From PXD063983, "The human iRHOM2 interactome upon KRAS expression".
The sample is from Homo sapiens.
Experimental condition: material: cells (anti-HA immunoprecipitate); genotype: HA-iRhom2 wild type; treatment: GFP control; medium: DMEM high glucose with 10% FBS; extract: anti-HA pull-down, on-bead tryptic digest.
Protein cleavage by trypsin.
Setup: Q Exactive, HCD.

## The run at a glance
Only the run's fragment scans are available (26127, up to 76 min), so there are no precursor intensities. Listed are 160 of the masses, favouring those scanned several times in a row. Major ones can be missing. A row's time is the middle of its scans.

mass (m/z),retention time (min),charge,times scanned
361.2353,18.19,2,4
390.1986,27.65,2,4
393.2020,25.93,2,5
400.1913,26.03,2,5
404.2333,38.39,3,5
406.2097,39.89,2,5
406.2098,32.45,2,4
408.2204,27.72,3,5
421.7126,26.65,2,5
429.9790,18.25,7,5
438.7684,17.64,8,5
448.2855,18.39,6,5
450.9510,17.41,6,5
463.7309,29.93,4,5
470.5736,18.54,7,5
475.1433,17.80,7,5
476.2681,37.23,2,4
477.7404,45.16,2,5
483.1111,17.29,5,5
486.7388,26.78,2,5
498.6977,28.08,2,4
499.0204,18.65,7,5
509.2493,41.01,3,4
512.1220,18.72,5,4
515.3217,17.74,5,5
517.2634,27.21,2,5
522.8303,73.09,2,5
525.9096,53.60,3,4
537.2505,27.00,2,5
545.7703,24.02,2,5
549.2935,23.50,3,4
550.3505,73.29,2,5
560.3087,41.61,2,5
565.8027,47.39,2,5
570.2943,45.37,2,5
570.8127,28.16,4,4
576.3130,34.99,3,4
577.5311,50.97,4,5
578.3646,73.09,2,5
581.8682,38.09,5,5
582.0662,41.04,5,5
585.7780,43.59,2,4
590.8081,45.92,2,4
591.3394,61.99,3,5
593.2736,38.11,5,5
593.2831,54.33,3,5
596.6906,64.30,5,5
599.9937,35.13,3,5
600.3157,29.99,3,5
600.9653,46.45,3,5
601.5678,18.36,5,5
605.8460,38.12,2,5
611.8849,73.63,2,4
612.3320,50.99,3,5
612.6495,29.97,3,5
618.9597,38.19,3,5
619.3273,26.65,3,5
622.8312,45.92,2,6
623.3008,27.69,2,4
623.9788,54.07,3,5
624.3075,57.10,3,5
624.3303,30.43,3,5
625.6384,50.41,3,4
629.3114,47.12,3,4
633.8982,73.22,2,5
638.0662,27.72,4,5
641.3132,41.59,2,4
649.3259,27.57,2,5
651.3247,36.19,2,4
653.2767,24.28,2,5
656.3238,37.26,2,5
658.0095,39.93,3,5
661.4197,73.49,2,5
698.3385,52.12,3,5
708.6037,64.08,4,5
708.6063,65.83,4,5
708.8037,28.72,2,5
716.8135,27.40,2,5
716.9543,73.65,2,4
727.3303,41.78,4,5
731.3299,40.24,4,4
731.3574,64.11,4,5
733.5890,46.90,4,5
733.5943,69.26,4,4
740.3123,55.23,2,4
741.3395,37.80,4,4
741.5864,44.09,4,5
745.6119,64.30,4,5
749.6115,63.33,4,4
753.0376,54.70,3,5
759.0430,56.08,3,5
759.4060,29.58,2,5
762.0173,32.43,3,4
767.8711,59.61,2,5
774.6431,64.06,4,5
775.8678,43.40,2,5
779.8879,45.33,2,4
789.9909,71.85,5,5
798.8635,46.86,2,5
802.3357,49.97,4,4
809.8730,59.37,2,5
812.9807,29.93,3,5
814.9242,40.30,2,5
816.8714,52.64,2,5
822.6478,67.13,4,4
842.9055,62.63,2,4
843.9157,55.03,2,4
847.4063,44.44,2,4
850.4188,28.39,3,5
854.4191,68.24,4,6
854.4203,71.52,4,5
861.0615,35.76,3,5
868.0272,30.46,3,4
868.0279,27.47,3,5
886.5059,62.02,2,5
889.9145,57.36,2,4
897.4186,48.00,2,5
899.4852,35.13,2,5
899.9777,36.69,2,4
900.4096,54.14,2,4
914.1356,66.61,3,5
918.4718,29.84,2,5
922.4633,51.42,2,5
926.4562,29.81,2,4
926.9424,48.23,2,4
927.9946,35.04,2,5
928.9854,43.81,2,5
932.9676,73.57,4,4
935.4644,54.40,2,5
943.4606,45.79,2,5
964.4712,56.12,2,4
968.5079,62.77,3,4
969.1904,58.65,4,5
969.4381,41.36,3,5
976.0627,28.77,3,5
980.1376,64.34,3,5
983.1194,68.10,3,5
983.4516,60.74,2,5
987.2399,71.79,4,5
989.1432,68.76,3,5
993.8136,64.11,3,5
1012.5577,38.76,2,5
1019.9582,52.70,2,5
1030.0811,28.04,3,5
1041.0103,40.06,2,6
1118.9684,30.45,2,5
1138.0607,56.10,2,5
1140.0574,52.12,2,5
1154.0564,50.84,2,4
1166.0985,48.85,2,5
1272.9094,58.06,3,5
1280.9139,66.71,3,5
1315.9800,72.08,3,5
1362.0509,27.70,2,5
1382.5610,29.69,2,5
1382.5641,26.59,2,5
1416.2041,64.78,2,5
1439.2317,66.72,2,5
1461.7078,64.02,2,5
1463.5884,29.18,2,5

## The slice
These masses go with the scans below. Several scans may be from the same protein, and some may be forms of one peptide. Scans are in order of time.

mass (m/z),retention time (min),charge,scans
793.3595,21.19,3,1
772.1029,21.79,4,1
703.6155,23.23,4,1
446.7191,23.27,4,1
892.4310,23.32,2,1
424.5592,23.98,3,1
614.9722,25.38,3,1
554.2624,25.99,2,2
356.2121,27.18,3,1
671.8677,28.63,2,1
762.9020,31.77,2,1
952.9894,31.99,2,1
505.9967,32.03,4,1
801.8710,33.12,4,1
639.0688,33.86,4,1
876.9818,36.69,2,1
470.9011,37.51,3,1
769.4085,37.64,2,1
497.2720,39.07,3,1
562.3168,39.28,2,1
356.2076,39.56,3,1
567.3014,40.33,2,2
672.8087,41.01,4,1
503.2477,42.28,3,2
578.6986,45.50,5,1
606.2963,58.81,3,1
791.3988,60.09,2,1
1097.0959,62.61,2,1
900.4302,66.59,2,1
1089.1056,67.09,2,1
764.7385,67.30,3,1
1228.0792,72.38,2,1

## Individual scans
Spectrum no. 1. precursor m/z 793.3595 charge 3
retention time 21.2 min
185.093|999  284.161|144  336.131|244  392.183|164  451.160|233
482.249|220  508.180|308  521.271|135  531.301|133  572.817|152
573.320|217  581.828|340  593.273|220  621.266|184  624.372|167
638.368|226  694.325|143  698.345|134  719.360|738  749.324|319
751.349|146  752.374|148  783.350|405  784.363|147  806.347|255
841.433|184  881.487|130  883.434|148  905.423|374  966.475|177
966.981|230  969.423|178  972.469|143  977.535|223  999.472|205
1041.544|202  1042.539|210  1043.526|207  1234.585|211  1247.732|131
Ions assigned: no ion series assigned
Rank 1: no peptide assigned

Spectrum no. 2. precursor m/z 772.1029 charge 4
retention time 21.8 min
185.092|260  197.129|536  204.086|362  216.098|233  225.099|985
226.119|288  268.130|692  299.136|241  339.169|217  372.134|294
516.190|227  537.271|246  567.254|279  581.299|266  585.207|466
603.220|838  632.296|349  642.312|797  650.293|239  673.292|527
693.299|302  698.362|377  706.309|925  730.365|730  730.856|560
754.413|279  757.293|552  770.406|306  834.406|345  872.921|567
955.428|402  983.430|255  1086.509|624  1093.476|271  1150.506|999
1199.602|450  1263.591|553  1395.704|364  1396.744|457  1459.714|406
Ions assigned: 706.309 y6, 834.406 y7 +K, 1093.476 y10 +GSD, 1150.506 y11 +G, 1263.591 y12 +I, 632.296 y12²⁺, 1459.714 y14 +PV, 730.365 y14²⁺, 872.921 y17²⁺ +PST, 225.099 b2 +SH, 372.134 b3 +M[+15.9949], 516.190 b5 +SG, 603.220 b6 +S, 757.293 b8 +PG, 642.312 y6-CH4SO, 770.406 y7-CH4SO, 1086.509 y11-CH4SO, 1395.704 y14-CH4SO, 698.362 y14-CH4SO²⁺, 585.207 b6-H2O, 693.299 b8-CH4SO, 185.092 int. SP, 197.129 int. PV, 216.098 int. NT, 299.136 int. GSPG, 339.169 int. SPGP
Rank 1: SHM[+15.9949]SGSPGPGGSNTAPSTPVIGGSDKPGM[+15.9949]EEK (0.90)
Source protein: Extended synaptotagmin-2 (ESYT2, A0FGR8)

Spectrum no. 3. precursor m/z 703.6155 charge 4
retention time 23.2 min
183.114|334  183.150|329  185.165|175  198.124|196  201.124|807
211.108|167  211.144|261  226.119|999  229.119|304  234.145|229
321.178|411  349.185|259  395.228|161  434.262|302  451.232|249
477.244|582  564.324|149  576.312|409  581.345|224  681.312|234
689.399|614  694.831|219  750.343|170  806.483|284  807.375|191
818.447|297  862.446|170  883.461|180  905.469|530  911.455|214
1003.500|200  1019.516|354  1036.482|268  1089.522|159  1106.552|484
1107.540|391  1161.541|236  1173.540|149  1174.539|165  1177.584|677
Ions assigned: 234.145 y2 +SK, 321.178 y3 +S, 434.262 y4 +I, 807.375 y7 +EED, 1036.482 y9 +TQ, 1173.540 y10 +H, 911.455 y16²⁺, 1003.500 y18²⁺ +PS, 581.345 b5, 1107.540 y20-NH3²⁺, 211.108 b2-NH3, 395.228 int. PSPL, 451.232 int. PQPQ, 1174.539 y10 M+1
Rank 1: LNKPQPQPSPLLSTHHTQEEDISSK (0.90)
Source protein: DNA excision repair protein ERCC-6-like (ERCC6L, Q2NKX8)

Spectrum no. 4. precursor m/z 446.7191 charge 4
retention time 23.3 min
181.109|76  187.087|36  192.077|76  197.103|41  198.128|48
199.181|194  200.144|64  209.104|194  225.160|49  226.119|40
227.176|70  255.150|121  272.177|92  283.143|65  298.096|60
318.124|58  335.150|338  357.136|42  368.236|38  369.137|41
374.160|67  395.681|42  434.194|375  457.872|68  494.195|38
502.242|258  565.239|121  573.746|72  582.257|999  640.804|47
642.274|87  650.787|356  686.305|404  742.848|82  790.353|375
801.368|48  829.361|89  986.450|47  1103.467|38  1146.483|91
Ions assigned: 335.150 y2 +C[+57.0215]R, 565.239 y4 +TE, 790.353 y6 +PQ, 395.681 y6²⁺, 502.242 y8²⁺ +GR, 582.257 y9²⁺ +C[+57.0215], 650.787 y10²⁺ +H, 434.194 y10³⁺, 686.305 y11²⁺ +A, 457.872 y11³⁺, 742.848 y12²⁺ +L, 318.124 y2-NH3, 986.450 y8-NH3, 1146.483 y9-NH3, 573.746 y9-NH3²⁺, 642.274 y10-NH3²⁺, 272.177 a2, 181.109 int. AH-CO, 199.181 int. LL-CO, 209.104 int. AH, 226.119 int. PQ, 227.176 int. LL, 298.096 int. HC[+57.0215], 369.137 int. AHC[+57.0215], 374.160 int. C[+57.0215]GR
Rank 1: WLLAHC[+57.0215]GRPQTEC[+57.0215]R (0.99)
Source protein: DNA-dependent protein kinase catalytic subunit (PRKDC, P78527)

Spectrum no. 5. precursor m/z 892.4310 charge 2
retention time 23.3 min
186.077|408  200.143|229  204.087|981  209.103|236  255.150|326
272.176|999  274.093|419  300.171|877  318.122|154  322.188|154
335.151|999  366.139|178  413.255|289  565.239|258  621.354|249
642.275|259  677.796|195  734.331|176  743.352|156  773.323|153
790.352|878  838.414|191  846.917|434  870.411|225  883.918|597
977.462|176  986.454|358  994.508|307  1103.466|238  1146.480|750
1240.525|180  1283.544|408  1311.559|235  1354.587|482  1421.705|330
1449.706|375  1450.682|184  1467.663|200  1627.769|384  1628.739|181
Same neutral mass as scan 4, at another charge and at about the same time. Shared peaks include scan 4's y2, y4 and y6.
Ions assigned: 335.151 y2 +C[+57.0215]R, 565.239 y4 +TE, 790.352 y6 +PQ, 300.171 b2 +WL, 413.255 b3 +L, 621.354 b5 +AH, 838.414 b7 +C[+57.0215]G, 994.508 b8 +R, 1449.706 b12, 318.122 y2-NH3, 773.323 y6-NH3, 986.454 y8-NH3, 1146.480 y9-NH3, 1283.544 y10-NH3, 642.275 y10-NH3²⁺, 1354.587 y11-NH3, 677.796 y11-NH3²⁺, 1467.663 y12-NH3, 734.331 y12-NH3²⁺, 272.176 a2, 1421.705 a12, 883.918 precursor-NH3²⁺, 209.103 int. AH, 322.188 int. LAH
Rank 1: WLLAHC[+57.0215]GRPQTEC[+57.0215]R (0.99)
Source protein: DNA-dependent protein kinase catalytic subunit (PRKDC, P78527)

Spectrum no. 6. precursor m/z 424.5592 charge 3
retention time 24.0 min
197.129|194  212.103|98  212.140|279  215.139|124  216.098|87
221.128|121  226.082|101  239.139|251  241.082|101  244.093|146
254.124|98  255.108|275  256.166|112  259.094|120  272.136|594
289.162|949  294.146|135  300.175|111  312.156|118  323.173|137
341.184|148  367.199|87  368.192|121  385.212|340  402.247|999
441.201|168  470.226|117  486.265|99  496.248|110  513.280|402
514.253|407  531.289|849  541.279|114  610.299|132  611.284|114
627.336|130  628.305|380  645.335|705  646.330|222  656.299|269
Ions assigned: 289.162 y2 +NR, 402.247 y3 +L, 531.289 y4 +E, 645.335 y5 +N, 323.173 y5²⁺, 256.166 b2 +[+26.0157]-TK, 385.212 b3 +E, 514.253 b4 +E, 627.336 b5 +I, 272.136 y2-NH3, 513.280 y4-H2O, 628.305 y5-NH3, 239.139 b2-NH3, 367.199 b3-H2O, 216.098 int. NE-CO, 226.082 int. NE-H2O, 241.082 int. EE-H2O, 244.093 int. NE, 259.094 int. EE
Rank 1: [+26.0157]-TKEEINELNR (0.85)
Source protein: Keratin, type II cuticular Hb5 (KRT85, P78386) (or a close relative), a common contaminant

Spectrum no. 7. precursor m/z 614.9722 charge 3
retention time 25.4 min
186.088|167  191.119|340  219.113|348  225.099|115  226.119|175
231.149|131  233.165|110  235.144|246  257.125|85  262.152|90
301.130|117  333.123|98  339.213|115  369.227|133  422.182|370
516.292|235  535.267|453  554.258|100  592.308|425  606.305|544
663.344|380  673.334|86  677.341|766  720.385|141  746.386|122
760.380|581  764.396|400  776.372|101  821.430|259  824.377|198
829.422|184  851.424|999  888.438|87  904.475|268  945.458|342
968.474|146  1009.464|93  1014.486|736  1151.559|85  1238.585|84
Ions assigned: 592.308 y6, 663.344 y7 +A, 764.396 y8 +T, 851.424 y9 +S, 1014.486 y10 +Y, 1151.559 y11 +H, 1238.585 y12 +S, 829.422 b7, 746.386 y8-H2O, 776.372 b15-H2O²⁺
Rank 1: KFLDTSHYSTAGSSSVR (0.90)
Source protein: Exocyst complex component 4 (EXOC4, Q96A65)

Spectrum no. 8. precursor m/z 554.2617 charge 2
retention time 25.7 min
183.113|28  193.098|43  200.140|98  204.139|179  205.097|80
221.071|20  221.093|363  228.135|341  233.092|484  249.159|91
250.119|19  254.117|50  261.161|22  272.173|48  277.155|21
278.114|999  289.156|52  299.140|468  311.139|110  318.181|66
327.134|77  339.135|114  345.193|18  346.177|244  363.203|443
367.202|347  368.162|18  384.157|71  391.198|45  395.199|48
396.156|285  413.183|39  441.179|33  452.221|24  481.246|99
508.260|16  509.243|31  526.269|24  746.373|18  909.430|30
Ions assigned: no ion series assigned
Rank 1: no reliable match

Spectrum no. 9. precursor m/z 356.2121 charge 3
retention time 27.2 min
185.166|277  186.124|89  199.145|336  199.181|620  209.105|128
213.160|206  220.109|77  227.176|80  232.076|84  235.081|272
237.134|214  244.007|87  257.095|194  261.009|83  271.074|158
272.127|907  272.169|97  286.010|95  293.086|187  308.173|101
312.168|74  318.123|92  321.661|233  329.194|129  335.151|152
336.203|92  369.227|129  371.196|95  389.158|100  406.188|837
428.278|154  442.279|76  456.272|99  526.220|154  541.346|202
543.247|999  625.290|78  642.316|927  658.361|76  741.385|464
Ions assigned: 335.151 y2 +C[+57.0215]R, 406.188 y3 +A, 543.247 y4 +H, 272.127 y4²⁺, 642.316 y5 +V, 321.661 y5²⁺, 741.385 y6 +V, 371.196 y6²⁺, 227.176 b2 +LI, 318.123 y2-NH3, 389.158 y3-NH3, 526.220 y4-NH3, 625.290 y5-NH3, 199.181 a2, 185.166 int. IV-CO, 199.145 int. VV, 209.105 int. HA, 213.160 int. IV, 232.076 int. AC[+57.0215], 237.134 int. VH, 308.173 int. VHA, 336.203 int. VVH
Rank 1: LIVVVHAC[+57.0215]R (0.99)
Source protein: Extended synaptotagmin-2 (ESYT2, A0FGR8)

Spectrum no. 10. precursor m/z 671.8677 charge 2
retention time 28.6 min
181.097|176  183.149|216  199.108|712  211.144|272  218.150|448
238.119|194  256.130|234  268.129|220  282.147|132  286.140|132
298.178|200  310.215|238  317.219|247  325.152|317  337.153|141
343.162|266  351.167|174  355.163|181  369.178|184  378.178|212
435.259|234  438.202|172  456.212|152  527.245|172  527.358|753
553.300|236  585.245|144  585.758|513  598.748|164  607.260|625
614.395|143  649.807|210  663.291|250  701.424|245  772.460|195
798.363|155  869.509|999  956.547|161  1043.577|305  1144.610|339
Ions assigned: 218.150 y2 +AK, 317.219 y3 +V, 527.358 y5 +PL, 614.395 y6 +S, 701.424 y7 +S, 772.460 y8 +A, 869.509 y9 +P, 435.259 y9²⁺, 956.547 y10 +S, 1043.577 y11 +S, 199.108 b2 +TP, 181.097 b2-H2O, 282.147 b3-H2O, 369.178 b4-H2O, 456.212 b5-H2O, 798.363 b9-H2O, 183.149 int. PL-CO, 211.144 int. PL, 238.119 int. SPA-H2O, 256.130 int. SPA, 268.129 int. PTS-H2O, 286.140 int. PTS, 298.178 int. SPL, 310.215 int. PLV, 343.162 int. SSPA, 553.300 int. PASSPL
Rank 1: TPTSSPASSPLVAK (0.99)
Source protein: Ribosomal RNA processing protein 1 homolog B (RRP1B, Q14684)

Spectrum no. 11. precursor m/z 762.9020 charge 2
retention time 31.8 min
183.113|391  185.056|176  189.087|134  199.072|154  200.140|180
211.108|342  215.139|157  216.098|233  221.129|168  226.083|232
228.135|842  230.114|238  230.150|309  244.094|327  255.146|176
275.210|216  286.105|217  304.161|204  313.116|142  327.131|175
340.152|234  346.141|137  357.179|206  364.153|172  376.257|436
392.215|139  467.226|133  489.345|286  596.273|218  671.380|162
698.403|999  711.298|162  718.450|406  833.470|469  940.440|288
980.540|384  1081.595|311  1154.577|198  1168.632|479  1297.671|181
Ions assigned: 275.210 y2 +KK, 376.257 y3 +T, 489.345 y4 +I, 718.450 y6 +TQ, 833.470 y7 +D, 980.540 y8 +F, 1081.595 y9 +T, 1168.632 y10 +S, 1297.671 y11 +E, 228.135 b2 +LN, 357.179 b3 +E, 211.108 b2-NH3, 340.152 b3-NH3, 200.140 a2, 189.087 int. ST, 215.139 int. IT, 216.098 int. NE-CO, 226.083 int. NE-H2O, 230.114 int. TQ, 230.150 int. TK, 244.094 int. NE, 346.141 int. TFD-H2O, 364.153 int. TFD
Rank 1: LNESTFDTQITKK (0.99)
Source protein: DNA-dependent protein kinase catalytic subunit (PRKDC, P78527)

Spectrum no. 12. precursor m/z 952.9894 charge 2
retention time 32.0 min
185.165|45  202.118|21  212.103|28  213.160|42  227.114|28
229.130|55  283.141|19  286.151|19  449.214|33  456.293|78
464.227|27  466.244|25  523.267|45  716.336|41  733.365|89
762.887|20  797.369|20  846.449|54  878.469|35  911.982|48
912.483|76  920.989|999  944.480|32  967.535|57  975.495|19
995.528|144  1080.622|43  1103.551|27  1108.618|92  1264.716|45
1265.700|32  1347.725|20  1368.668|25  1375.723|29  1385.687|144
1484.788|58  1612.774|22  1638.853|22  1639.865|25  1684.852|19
Ions assigned: 466.244 y3 +YQR, 797.369 y6 +PSM[+15.9949], 213.160 b2 +VL, 456.293 b4 +SR, 995.528 b9, 1108.618 b10 +L, 286.151 y2-NH3, 449.214 y3-NH3, 733.365 y6-CH4SO, 846.449 y7-CH4SO, 975.495 y8-CH4SO, 1103.551 y9-CH4SO, 1385.687 y12-CH4SO, 716.336 y12-H2O²⁺, 185.165 a2, 967.535 a9, 1080.622 a10, 920.989 precursor-CH4SO²⁺, 944.480 precursor-NH3²⁺, 283.141 int. PNA
Rank 1: VLSRPNAQELPSM[+15.9949]YQR (0.90)
Source protein: Prohibitin-2 (PHB2, Q99623)

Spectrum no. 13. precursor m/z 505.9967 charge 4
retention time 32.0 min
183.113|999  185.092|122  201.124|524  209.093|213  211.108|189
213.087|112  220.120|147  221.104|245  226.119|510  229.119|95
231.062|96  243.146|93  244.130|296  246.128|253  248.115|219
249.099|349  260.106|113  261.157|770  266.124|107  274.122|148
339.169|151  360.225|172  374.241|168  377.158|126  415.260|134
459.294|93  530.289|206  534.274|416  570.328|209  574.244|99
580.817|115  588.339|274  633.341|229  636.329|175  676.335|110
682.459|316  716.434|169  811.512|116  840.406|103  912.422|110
Ions assigned: 261.157 y2 +NK, 374.241 y3 +L, 534.274 y4 +C[+57.0215], 633.341 y5 +V, 266.124 b2 +QH, 243.146 y2-H2O, 244.130 y2-NH3, 248.115 b2-H2O, 249.099 b2-NH3, 377.158 b3-NH3
Rank 1: QHQNTM[+15.9949]EDKFIVC[+57.0215]LNK (0.90)
Source protein: DNA-dependent protein kinase catalytic subunit (PRKDC, P78527)

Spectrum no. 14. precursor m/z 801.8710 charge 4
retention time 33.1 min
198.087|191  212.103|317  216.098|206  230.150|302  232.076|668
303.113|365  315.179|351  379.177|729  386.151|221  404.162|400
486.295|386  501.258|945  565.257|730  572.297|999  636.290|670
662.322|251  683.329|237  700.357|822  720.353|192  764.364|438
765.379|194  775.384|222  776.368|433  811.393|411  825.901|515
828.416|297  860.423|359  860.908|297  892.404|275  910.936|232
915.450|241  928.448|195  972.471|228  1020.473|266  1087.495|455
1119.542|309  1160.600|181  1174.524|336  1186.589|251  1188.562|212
Ions assigned: 379.177 y3 +GM[+15.9949]R, 565.257 y4 +W, 636.290 y5 +A, 764.364 y6 +Q, 892.404 y7 +Q, 232.076 b2 +AC[+57.0215], 303.113 b3 +A, 404.162 b4 +T, 1087.495 b10, 1186.589 b11 +V, 662.322 b12²⁺ +H, 776.368 b14²⁺ +NN, 825.901 b15²⁺ +V, 315.179 y3-CH4SO, 501.258 y4-CH4SO, 572.297 y5-CH4SO, 700.357 y6-CH4SO, 828.416 y7-CH4SO, 915.450 y8-CH4SO, 972.471 y9-CH4SO, 1174.524 y11-CH4SO, 386.151 b4-H2O, 860.423 b16-H2O²⁺, 860.908 b16-NH3²⁺, 910.936 b17-H2O²⁺, 198.087 int. QS-H2O, 216.098 int. QS, 230.150 int. TK
Rank 1: AC[+57.0215]ATKPEELSVHNNVSTQSN[+0.9840]GSQQAWGM[+15.9949]R (0.50); else AC[+57.0215]ATKPEELSVHNNVSTQSNGSQQAWGM[+15.9949]R at M+1 (0.35)
Source protein: Band 4.1-like protein 5 (EPB41L5, Q9HCM4)

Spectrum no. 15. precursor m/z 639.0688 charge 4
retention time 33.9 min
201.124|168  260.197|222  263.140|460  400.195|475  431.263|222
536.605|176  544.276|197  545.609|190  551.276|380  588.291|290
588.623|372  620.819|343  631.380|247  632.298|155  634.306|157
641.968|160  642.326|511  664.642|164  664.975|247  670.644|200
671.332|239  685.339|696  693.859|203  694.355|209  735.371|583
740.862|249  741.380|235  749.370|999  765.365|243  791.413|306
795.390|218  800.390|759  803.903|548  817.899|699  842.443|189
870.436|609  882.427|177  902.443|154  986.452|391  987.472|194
Ions assigned: 260.197 y2 +LK, 431.263 y4 +GN, 631.380 y6 +SL, 791.413 y7 +C[+57.0215], 400.195 b3 +RQD, 642.326 b5 +LE, 870.436 b7 +VE, 620.819 b10²⁺ +VRD, 685.339 b11²⁺ +E, 749.370 b12²⁺ +Q, 817.899 b13²⁺ +H, 545.609 b13³⁺, 588.291 b14³⁺ +Q, 670.644 b16³⁺ +C[+57.0215]S, 765.365 b19³⁺ +LGN, 902.443 y8-NH3, 740.862 b12-NH3²⁺, 842.443 a7, 201.124 int. SL, 588.623 b14³⁺ M+1
Rank 1: RQDLEVEVRDEQHQC[+57.0215]SLGNLK (0.99)
Source protein: Extended synaptotagmin-2 (ESYT2, A0FGR8)

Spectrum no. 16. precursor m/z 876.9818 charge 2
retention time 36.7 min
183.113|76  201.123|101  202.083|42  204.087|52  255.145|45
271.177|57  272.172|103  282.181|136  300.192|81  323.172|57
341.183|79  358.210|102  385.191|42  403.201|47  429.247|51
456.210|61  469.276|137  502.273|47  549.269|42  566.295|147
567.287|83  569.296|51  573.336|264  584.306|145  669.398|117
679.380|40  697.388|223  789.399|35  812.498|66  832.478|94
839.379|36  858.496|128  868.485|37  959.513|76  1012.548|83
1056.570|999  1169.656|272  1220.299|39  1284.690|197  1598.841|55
Ions assigned: 272.172 y2 +PR, 573.336 y5 +TTV, 959.513 y9, 1056.570 y10 +P, 1169.656 y11 +I, 1284.690 y12 +D, 1598.841 y15 +GEK, 341.183 b3 +[+26.0157]-KGE, 469.276 b4 +K, 584.306 b5 +D, 697.388 b6 +I, 255.145 y2-NH3, 323.172 b3-H2O, 566.295 b5-H2O, 679.380 b6-H2O, 669.398 a6, 183.113 int. TV-H2O, 201.123 int. TV
Rank 1: [+26.0157]-KGEKDIPGLTDTTVPR (0.90)
Source protein: Small ribosomal subunit protein eS6 (RPS6, P62753)

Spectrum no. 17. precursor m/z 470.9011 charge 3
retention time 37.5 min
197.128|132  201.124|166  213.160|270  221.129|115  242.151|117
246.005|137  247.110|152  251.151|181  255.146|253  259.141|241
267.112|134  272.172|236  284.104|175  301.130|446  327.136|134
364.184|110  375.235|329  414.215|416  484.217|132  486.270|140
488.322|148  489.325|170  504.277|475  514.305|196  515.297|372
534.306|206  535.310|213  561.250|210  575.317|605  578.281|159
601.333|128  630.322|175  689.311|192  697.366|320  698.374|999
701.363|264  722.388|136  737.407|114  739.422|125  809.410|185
Ions assigned: 375.235 y3 +VTR, 504.277 y4 +E, 575.317 y5 +A, 722.388 y6 +F, 301.130 b2 +YH, 414.215 b3 +L, 561.250 b4 +M[+15.9949], 689.311 b5 +Q, 259.141 y2-NH3, 486.270 y4-H2O
Rank 1: YHLM[+15.9949]QFAEVTR (0.99)
Source protein: PCI domain-containing protein 2 (PCID2, Q5JVF3)

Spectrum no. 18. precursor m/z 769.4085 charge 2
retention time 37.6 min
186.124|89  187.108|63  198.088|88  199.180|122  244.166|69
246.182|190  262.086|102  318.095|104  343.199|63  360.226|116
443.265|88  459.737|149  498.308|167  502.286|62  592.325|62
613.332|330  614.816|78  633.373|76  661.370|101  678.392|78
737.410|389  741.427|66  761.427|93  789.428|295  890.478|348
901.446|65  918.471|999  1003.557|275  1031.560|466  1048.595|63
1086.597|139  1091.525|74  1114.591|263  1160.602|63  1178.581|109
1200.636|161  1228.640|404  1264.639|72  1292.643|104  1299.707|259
Ions assigned: 246.182 y2 +VK, 360.226 y3 +N, 498.308 b4, 661.370 b5 +Y, 789.428 b6 +Q, 918.471 b7 +E, 459.737 b7²⁺, 1031.560 b8 +L, 1178.581 b9 +M[+15.9949], 1292.643 b10 +N, 343.199 y3-NH3, 443.265 y4-CH4SO, 901.446 b7-NH3, 1114.591 b9-CH4SO, 1228.640 b10-CH4SO, 199.180 a2, 633.373 a5, 890.478 a7, 1003.557 a8, 1264.639 a10, 737.410 precursor-CH4SO²⁺, 262.086 int. M[+15.9949]N
Rank 1: LLRDYQELM[+15.9949]NVK (0.99)
Source protein: Keratin, type II cytoskeletal 2 epidermal (KRT2, P35908) (or a close relative), a common contaminant

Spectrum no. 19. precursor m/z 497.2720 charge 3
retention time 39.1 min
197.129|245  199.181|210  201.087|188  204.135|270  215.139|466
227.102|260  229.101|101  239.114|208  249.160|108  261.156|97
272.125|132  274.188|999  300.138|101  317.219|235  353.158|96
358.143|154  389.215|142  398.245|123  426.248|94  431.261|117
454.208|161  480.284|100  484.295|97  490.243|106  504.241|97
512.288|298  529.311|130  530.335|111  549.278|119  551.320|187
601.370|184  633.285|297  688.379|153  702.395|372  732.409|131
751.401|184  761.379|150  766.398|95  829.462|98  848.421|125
Ions assigned: 274.188 y2 +VR, 389.215 y3 +D, 504.241 y4 +D, 633.285 y5 +E, 761.379 y6 +K, 848.421 y7 +S, 529.311 b4, 398.245 b3-NH3, 512.288 b4-NH3
Rank 1: [+26.0157]-KLFNLSKEDDVR (0.70)
Source protein: Small ribosomal subunit protein eS6 (RPS6, P62753), if the peptide is right

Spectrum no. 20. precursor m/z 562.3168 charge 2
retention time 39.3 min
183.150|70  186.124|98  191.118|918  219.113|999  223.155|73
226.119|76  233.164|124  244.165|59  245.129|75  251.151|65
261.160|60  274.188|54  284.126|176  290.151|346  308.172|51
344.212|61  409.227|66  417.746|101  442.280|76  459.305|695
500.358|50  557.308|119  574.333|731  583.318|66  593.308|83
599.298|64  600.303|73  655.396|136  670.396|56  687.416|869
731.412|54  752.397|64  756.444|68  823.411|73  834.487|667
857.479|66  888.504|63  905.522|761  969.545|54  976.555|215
Ions assigned: 274.188 y2 +VR, 459.305 y3 +K[+57.0215], 574.333 y4 +D, 687.416 y5 +I, 344.212 y5²⁺, 834.487 y6 +F, 417.746 y6²⁺, 905.522 y7 +A, 976.555 y8 +A, 219.113 b2 +FA, 290.151 b3 +A, 442.280 y3-NH3, 557.308 y4-NH3, 670.396 y5-NH3, 888.504 y7-NH3, 191.118 a2, 233.164 int. FI-CO, 261.160 int. FI
Rank 1: FAAFIDK[+57.0215]VR (0.75)
Source protein: Keratin, type II cuticular Hb5 (KRT85, P78386) (or a close relative), a common contaminant, if the peptide is right

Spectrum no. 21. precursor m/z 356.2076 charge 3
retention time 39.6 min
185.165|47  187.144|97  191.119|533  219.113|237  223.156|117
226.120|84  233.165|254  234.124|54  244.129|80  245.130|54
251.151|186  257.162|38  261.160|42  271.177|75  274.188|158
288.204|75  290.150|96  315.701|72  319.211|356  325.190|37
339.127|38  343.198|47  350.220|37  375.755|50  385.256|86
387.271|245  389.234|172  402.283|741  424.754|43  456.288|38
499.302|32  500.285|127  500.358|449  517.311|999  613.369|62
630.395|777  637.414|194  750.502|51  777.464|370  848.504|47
Ions assigned: 274.188 y2 +VR, 402.283 y3 +K, 517.311 y4 +D, 630.395 y5 +I, 315.701 y5²⁺, 777.464 y6 +F, 389.234 y6²⁺, 848.504 y7 +A, 424.754 y7²⁺, 219.113 b2 +FA, 290.150 b3 +A, 257.162 y2-NH3, 385.256 y3-NH3, 499.302 y4-H2O, 500.285 y4-NH3, 613.369 y5-NH3, 191.119 a2, 233.165 int. FI-CO, 244.129 int. DK, 261.160 int. FI, 343.198 int. DKV
Rank 1: FAAFIDKVR (0.99)
Source protein: Keratin, type II cuticular Hb5 (KRT85, P78386) (or a close relative), a common contaminant

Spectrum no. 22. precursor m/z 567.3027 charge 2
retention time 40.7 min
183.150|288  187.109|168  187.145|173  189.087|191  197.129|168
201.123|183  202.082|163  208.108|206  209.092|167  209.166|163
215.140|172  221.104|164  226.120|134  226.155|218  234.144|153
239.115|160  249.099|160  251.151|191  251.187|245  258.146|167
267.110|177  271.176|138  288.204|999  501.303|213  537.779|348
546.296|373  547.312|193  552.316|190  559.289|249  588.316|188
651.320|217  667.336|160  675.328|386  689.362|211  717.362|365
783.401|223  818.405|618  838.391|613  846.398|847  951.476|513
Ions assigned: 288.204 y2 +IR, 546.296 y4 +EE, 675.328 y5 +E, 838.391 y6 +Y, 951.476 y7 +L, 588.316 b4, 717.362 b5 +E, 846.398 b6 +E, 271.176 y2-NH3, 689.362 a5, 818.405 a6
Rank 1: [+26.0157]-RLYEEEIR (0.90)
Source protein: Keratin, type II cuticular Hb5 (KRT85, P78386) (or a close relative), a common contaminant

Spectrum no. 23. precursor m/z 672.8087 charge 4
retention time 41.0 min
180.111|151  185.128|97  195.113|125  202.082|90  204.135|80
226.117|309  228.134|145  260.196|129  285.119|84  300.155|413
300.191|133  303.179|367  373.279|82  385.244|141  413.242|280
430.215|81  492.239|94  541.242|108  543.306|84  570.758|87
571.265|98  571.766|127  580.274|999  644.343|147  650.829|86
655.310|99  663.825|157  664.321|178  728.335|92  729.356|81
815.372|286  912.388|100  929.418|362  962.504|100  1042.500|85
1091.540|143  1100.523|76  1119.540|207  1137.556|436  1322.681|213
Ions assigned: no ion series assigned
Rank 1: no confident match

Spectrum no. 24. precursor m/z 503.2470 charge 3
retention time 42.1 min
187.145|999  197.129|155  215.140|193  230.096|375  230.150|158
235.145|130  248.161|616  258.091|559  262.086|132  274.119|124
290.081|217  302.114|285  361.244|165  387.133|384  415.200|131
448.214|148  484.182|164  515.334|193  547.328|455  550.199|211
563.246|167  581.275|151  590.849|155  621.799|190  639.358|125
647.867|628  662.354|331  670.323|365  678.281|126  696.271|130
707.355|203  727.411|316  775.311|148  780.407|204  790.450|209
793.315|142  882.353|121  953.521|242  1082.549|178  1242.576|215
Ions assigned: 248.161 y2 +TK, 361.244 y3 +L, 547.328 y4 +W, 662.354 y5 +D, 790.450 y6 +K, 953.521 y7 +Y, 1082.549 y8 +E, 1242.576 y9 +C[+57.0215], 621.799 y9²⁺, 670.323 y10²⁺ +P, 230.150 y2-H2O, 387.133 int. PC[+57.0215]E, 415.200 int. DWL, 550.199 int. PC[+57.0215]EY
Rank 1: APPC[+57.0215]EYKDWLTK (0.99)
Source protein: DNA-dependent protein kinase catalytic subunit (PRKDC, P78527)

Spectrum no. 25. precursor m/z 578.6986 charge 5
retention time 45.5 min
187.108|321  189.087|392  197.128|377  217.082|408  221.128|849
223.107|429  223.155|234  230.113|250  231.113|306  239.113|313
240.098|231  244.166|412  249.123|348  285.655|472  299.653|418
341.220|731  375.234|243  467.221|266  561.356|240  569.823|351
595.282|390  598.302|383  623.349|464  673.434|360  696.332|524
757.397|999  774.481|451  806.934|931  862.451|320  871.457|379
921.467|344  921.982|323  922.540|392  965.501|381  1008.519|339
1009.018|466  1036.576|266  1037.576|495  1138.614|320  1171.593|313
Ions assigned: 467.221 y3 +YER, 595.282 y4 +Q, 696.332 y5 +T, 1171.593 y9, 757.397 y12²⁺ +SVR, 806.934 y13²⁺ +V, 921.467 y15²⁺ +TQ, 1008.519 y17²⁺ +SS, 197.128 b2 +[+26.0157]-LG, 598.302 b5 +YTH, 299.653 b5²⁺, 862.451 y14-NH3²⁺, 1009.018 y17²⁺ M+1
Rank 1: [+26.0157]-LGYTHLYSSTQVSVRPLQHTQYER (0.40)
Source protein: Dolichyl-diphosphooligosaccharide--protein glycosyltransferase 48 kDa subunit (DDOST, P39656), if the peptide is right

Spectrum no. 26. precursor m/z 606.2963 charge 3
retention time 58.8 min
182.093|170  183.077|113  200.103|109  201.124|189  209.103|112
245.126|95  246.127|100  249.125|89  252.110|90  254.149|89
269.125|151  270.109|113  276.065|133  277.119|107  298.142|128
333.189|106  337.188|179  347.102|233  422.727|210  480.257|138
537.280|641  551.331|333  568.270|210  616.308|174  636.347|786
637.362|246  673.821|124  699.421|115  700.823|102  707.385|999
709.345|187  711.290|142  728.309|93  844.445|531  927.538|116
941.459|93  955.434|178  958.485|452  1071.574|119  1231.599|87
Ions assigned: 333.189 y3 +ASR, 480.257 y4 +F, 537.280 y5 +G, 636.347 y6 +V, 707.385 y7 +A, 844.445 y8 +H, 422.727 y8²⁺, 958.485 y9 +N, 1071.574 y10 +L, 1231.599 y11 +C[+57.0215], 616.308 y11²⁺, 673.821 y12²⁺ +D, 709.345 y13²⁺ +A, 200.103 b2 +QA, 245.126 y2-NH3, 941.459 y9-NH3, 700.823 y13-NH3²⁺, 182.093 b2-H2O, 183.077 b2-NH3, 269.125 b3-H2O, 270.109 b3-NH3, 568.270 b6-H2O, 728.309 b7-H2O, 955.434 b9-H2O, 201.124 int. SL, 209.103 int. HA, 252.110 int. NH, 276.065 int. DC[+57.0215], 347.102 int. ADC[+57.0215]
Rank 1: QASLADC[+57.0215]LNHAVGFASR (0.99)
Source protein: Exportin-T (XPOT, O43592)

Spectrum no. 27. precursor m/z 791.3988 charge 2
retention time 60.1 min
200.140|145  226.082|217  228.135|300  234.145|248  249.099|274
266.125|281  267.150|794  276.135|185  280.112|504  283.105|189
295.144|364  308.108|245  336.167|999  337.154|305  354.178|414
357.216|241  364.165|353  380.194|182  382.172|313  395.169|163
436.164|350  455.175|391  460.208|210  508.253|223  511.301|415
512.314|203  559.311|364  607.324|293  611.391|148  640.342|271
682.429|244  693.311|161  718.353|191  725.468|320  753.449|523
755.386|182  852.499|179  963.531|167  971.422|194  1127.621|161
Ions assigned: 511.301 y4, 640.342 y5 +E, 852.499 y7 +VL, 1127.621 y9 +FQ, 295.144 b2 +FF, 455.175 b3 +C[+57.0215], 718.353 b11²⁺, 357.216 y3-NH3, 963.531 y8-NH3, 267.150 a2, 380.194 int. LEH, 395.169 int. EHQ, 436.164 int. C[+57.0215]FQ, 508.253 int. LEHQ
Rank 1: FFC[+57.0215]FQVLEHQVK (0.99)
Source protein: Exportin-T (XPOT, O43592)

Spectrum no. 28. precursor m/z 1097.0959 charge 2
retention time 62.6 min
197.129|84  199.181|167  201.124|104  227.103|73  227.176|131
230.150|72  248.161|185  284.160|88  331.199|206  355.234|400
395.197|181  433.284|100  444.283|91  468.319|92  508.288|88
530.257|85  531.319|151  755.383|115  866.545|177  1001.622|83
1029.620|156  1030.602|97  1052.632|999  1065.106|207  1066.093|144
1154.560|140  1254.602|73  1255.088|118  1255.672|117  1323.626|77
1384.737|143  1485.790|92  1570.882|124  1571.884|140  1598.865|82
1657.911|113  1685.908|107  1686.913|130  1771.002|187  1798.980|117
Ions assigned: 248.161 y2 +TK, 395.197 y3 +M[+15.9949], 508.288 y4 +L, 227.176 b2 +LL, 355.234 b3 +Q, 468.319 b4 +I, 866.545 b7 +IER, 1029.620 b8 +Y, 1384.737 b11 +PEE, 1485.790 b12 +T, 1598.865 b13 +L, 1685.908 b14 +S, 1798.980 b15 +L, 230.150 y2-H2O, 331.199 y3-CH4SO, 444.283 y4-CH4SO, 199.181 a2, 1570.882 a13, 1657.911 a14, 1771.002 a15, 1571.884 a13 M+1, 1686.913 b14 M+1
Rank 1: LLQIIERYPEETLSLM[+15.9949]TK (0.99)
Source protein: DNA-dependent protein kinase catalytic subunit (PRKDC, P78527)

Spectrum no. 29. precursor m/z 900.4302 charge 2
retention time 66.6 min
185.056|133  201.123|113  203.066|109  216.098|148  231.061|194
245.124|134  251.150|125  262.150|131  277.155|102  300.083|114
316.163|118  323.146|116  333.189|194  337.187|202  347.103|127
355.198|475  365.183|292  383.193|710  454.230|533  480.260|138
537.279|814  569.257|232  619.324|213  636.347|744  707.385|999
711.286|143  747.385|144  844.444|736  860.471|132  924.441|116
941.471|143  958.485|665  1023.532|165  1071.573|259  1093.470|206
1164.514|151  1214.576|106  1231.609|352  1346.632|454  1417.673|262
Compared with scan 26, this peptide measures about 17.02 Da lighter. The peaks in common include that scan's y4, y5, y6, y7, y8, y9, y10 and y11.
Ions assigned: 262.150 y2 +SR, 333.189 y3 +A, 480.260 y4 +F, 537.279 y5 +G, 636.347 y6 +V, 707.385 y7 +A, 844.444 y8 +H, 958.485 y9 +N, 1071.573 y10 +L, 1231.609 y11 +C[+57.0215], 1346.632 y12 +D, 1417.673 y13 +A, 383.193 b4, 454.230 b5 +A, 569.257 b6 +D, 1093.470 b10, 1164.514 b11 +A, 245.124 y2-NH3, 316.163 y3-NH3, 619.324 y6-NH3, 941.471 y9-NH3, 1214.576 y11-NH3, 365.183 b4-H2O, 711.286 b7-H2O, 355.198 a4, 201.123 int. SL, 323.146 int. NHA, 347.103 int. ADC[+57.0215]
Rank 1: [-17.0265]-QASLADC[+57.0215]LNHAVGFASR (0.99)
Source protein: Exportin-T (XPOT, O43592)

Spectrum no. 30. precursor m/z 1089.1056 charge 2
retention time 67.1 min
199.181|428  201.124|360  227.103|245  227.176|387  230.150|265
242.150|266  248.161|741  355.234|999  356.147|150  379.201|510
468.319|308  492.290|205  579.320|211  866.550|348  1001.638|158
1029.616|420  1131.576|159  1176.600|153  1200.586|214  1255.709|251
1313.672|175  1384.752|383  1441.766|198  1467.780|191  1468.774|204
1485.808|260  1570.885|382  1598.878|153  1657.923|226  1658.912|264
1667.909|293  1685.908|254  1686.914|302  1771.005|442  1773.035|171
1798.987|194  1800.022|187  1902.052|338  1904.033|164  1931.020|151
Against scan 28, the neutral mass is about 15.98 Da lighter. Shared peaks include scan 28's b7, b8, b11, b12, b13, b14, b15 and y2.
Ions assigned: 248.161 y2 +TK, 379.201 y3 +M, 492.290 y4 +L, 579.320 y5 +S, 227.176 b2 +LL, 355.234 b3 +Q, 468.319 b4 +I, 866.550 b7 +IER, 1029.616 b8 +Y, 1255.709 b10 +PE, 1384.752 b11 +E, 1485.808 b12 +T, 1598.878 b13 +L, 1685.908 b14 +S, 1798.987 b15 +L, 230.150 y2-H2O, 1131.576 y10-NH3, 1468.774 b12-NH3, 1667.909 b14-H2O, 199.181 a2, 1570.885 a13, 1657.923 a14, 1771.005 a15, 201.124 int. LS, 227.103 int. PE, 242.150 int. LQ, 356.147 int. PEE, 1658.912 a14 M+1, 1686.914 b14 M+1
Rank 1: LLQIIERYPEETLSLMTK (0.99)
Source protein: DNA-dependent protein kinase catalytic subunit (PRKDC, P78527)

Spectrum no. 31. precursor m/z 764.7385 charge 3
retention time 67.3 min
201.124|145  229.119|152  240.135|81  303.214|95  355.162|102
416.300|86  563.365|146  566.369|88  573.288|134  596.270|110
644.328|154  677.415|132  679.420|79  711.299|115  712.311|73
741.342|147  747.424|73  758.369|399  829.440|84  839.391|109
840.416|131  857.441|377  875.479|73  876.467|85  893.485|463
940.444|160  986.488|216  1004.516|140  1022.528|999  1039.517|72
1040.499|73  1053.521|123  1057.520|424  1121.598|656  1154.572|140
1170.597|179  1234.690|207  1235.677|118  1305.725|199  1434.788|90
Ions assigned: 303.214 y2 +KR, 416.300 y3 +L, 563.365 y4 +F, 677.415 y5 +N, 893.485 y7 +ES, 1022.528 y8 +E, 1121.598 y9 +V, 1234.690 y10 +L, 1305.725 y11 +A, 573.288 b5, 644.328 b6 +A, 758.369 b7 +N, 857.441 b8 +V, 986.488 b9 +E, 1057.520 b10 +A, 1170.597 b11 +L, 747.424 y6-NH3, 875.479 y7-H2O, 876.467 y7-NH3, 1004.516 y8-H2O, 741.342 b7-NH3, 840.416 b8-NH3, 1039.517 b10-H2O, 1040.499 b10-NH3, 829.440 a8, 201.124 int. DL-CO, 229.119 int. DL
Rank 1: KSDLEANVEALVEESNFLKR at M+1 (0.90)

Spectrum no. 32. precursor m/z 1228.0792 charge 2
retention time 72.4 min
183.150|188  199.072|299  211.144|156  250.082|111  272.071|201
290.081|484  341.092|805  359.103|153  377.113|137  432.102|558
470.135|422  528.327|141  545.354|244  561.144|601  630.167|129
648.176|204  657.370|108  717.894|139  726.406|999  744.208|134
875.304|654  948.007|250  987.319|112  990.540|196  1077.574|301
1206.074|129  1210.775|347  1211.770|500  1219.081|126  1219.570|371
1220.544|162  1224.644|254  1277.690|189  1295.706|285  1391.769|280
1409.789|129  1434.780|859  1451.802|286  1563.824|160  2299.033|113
Ions assigned: 545.354 y4, 1451.802 y12, 726.406 y12²⁺, 948.007 y16²⁺, 272.071 b2 +[-17.0265]-QC[+57.0215], 432.102 b3 +C[+57.0215], 561.144 b4 +E, 648.176 b5 +S, 875.304 b7 +NL, 528.327 y4-NH3, 657.370 y5-NH3, 990.540 y8-NH3, 1077.574 y9-NH3, 1224.644 y10-NH3, 1434.780 y12-NH3, 717.894 y12-NH3²⁺, 1563.824 y13-NH3, 630.167 b5-H2O, 744.208 b6-H2O, 987.319 b8-NH3, 1219.570 precursor-NH3²⁺, 183.150 int. PL-CO, 211.144 int. PL, 290.081 int. C[+57.0215]E, 359.103 int. C[+57.0215]ES-H2O, 377.113 int. C[+57.0215]ES
Rank 1: [-17.0265]-QC[+57.0215]C[+57.0215]ESNLEPLFSGYIETLRR (0.90)

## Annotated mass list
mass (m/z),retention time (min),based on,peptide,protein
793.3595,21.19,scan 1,not assigned,-
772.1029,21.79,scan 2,SHM[+15.9949]SGSPGPGGSNTAPSTPVIGGSDKPGM[+15.9949]EEK,ESYT2
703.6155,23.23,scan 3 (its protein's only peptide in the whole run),LNKPQPQPSPLLSTHHTQEEDISSK,ERCC6L (rests on one peptide)
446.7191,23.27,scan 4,WLLAHC[+57.0215]GRPQTEC[+57.0215]R,PRKDC
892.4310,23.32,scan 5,WLLAHC[+57.0215]GRPQTEC[+57.0215]R,PRKDC
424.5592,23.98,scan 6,[+26.0157]-TKEEINELNR,"KRT85 (or a close relative), a contaminant"
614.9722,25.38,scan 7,KFLDTSHYSTAGSSSVR,EXOC4
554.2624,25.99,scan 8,not assigned,-
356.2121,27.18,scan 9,LIVVVHAC[+57.0215]R,ESYT2
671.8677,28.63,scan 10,TPTSSPASSPLVAK,RRP1B
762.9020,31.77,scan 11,LNESTFDTQITKK,PRKDC
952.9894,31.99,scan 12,VLSRPNAQELPSM[+15.9949]YQR,PHB2
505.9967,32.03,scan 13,QHQNTM[+15.9949]EDKFIVC[+57.0215]LNK,PRKDC
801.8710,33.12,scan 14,AC[+57.0215]ATKPEELSVHNNVSTQSN[+0.9840]GSQQAWGM[+15.9949]R (uncertain),EPB41L5
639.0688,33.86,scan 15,RQDLEVEVRDEQHQC[+57.0215]SLGNLK,ESYT2
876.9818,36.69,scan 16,[+26.0157]-KGEKDIPGLTDTTVPR,RPS6
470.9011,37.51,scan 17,YHLM[+15.9949]QFAEVTR,PCID2
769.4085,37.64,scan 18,LLRDYQELM[+15.9949]NVK,"KRT2 (or a close relative), a contaminant"
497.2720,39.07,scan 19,[+26.0157]-KLFNLSKEDDVR (uncertain),"RPS6, if the peptide is right"
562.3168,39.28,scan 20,FAAFIDK[+57.0215]VR (uncertain),"KRT85 (or a close relative), a contaminant, if the peptide is right"
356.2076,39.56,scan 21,FAAFIDKVR,"KRT85 (or a close relative), a contaminant"
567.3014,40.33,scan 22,[+26.0157]-RLYEEEIR,"KRT85 (or a close relative), a contaminant"
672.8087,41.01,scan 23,not assigned,-
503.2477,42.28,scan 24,APPC[+57.0215]EYKDWLTK,PRKDC
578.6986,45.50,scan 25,[+26.0157]-LGYTHLYSSTQVSVRPLQHTQYER (only a guess),"DDOST, if the peptide is right"
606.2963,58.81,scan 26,QASLADC[+57.0215]LNHAVGFASR,XPOT
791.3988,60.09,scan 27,FFC[+57.0215]FQVLEHQVK,XPOT
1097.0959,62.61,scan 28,LLQIIERYPEETLSLM[+15.9949]TK,PRKDC
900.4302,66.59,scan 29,[-17.0265]-QASLADC[+57.0215]LNHAVGFASR,XPOT
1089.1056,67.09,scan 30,LLQIIERYPEETLSLMTK,PRKDC
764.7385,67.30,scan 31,KSDLEANVEALVEESNFLKR at M+1,-
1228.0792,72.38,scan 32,[-17.0265]-QC[+57.0215]C[+57.0215]ESNLEPLFSGYIETLRR,-

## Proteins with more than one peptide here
- Scans 2, 9 and 15: 3 peptides of Extended synaptotagmin-2 (ESYT2, A0FGR8). These scans cover residues 597-617, 688-719 and 803-811 of its 921 residues.
- Scans 4, 5, 11, 13, 24, 28 and 30: 5 peptides of DNA-dependent protein kinase catalytic subunit (PRKDC, P78527). These scans cover residues 1171-1184, 1858-1870, 2351-2366, 3468-3485 and 3834-3845 of its 4128 residues.
- Scans 6, 21 and 22: 3 peptides of Keratin, type II cuticular Hb5 (KRT85, P78386), a common contaminant. These scans cover residues 134-142, 258-265 and 335-344 of its 507 residues. Each could also come from a close relative. Scan 20 may belong here too.
- Scans 26, 27 and 29: 2 peptides of Exportin-T (XPOT, O43592). These scans cover residues 54-65 and 644-660 of its 962 residues.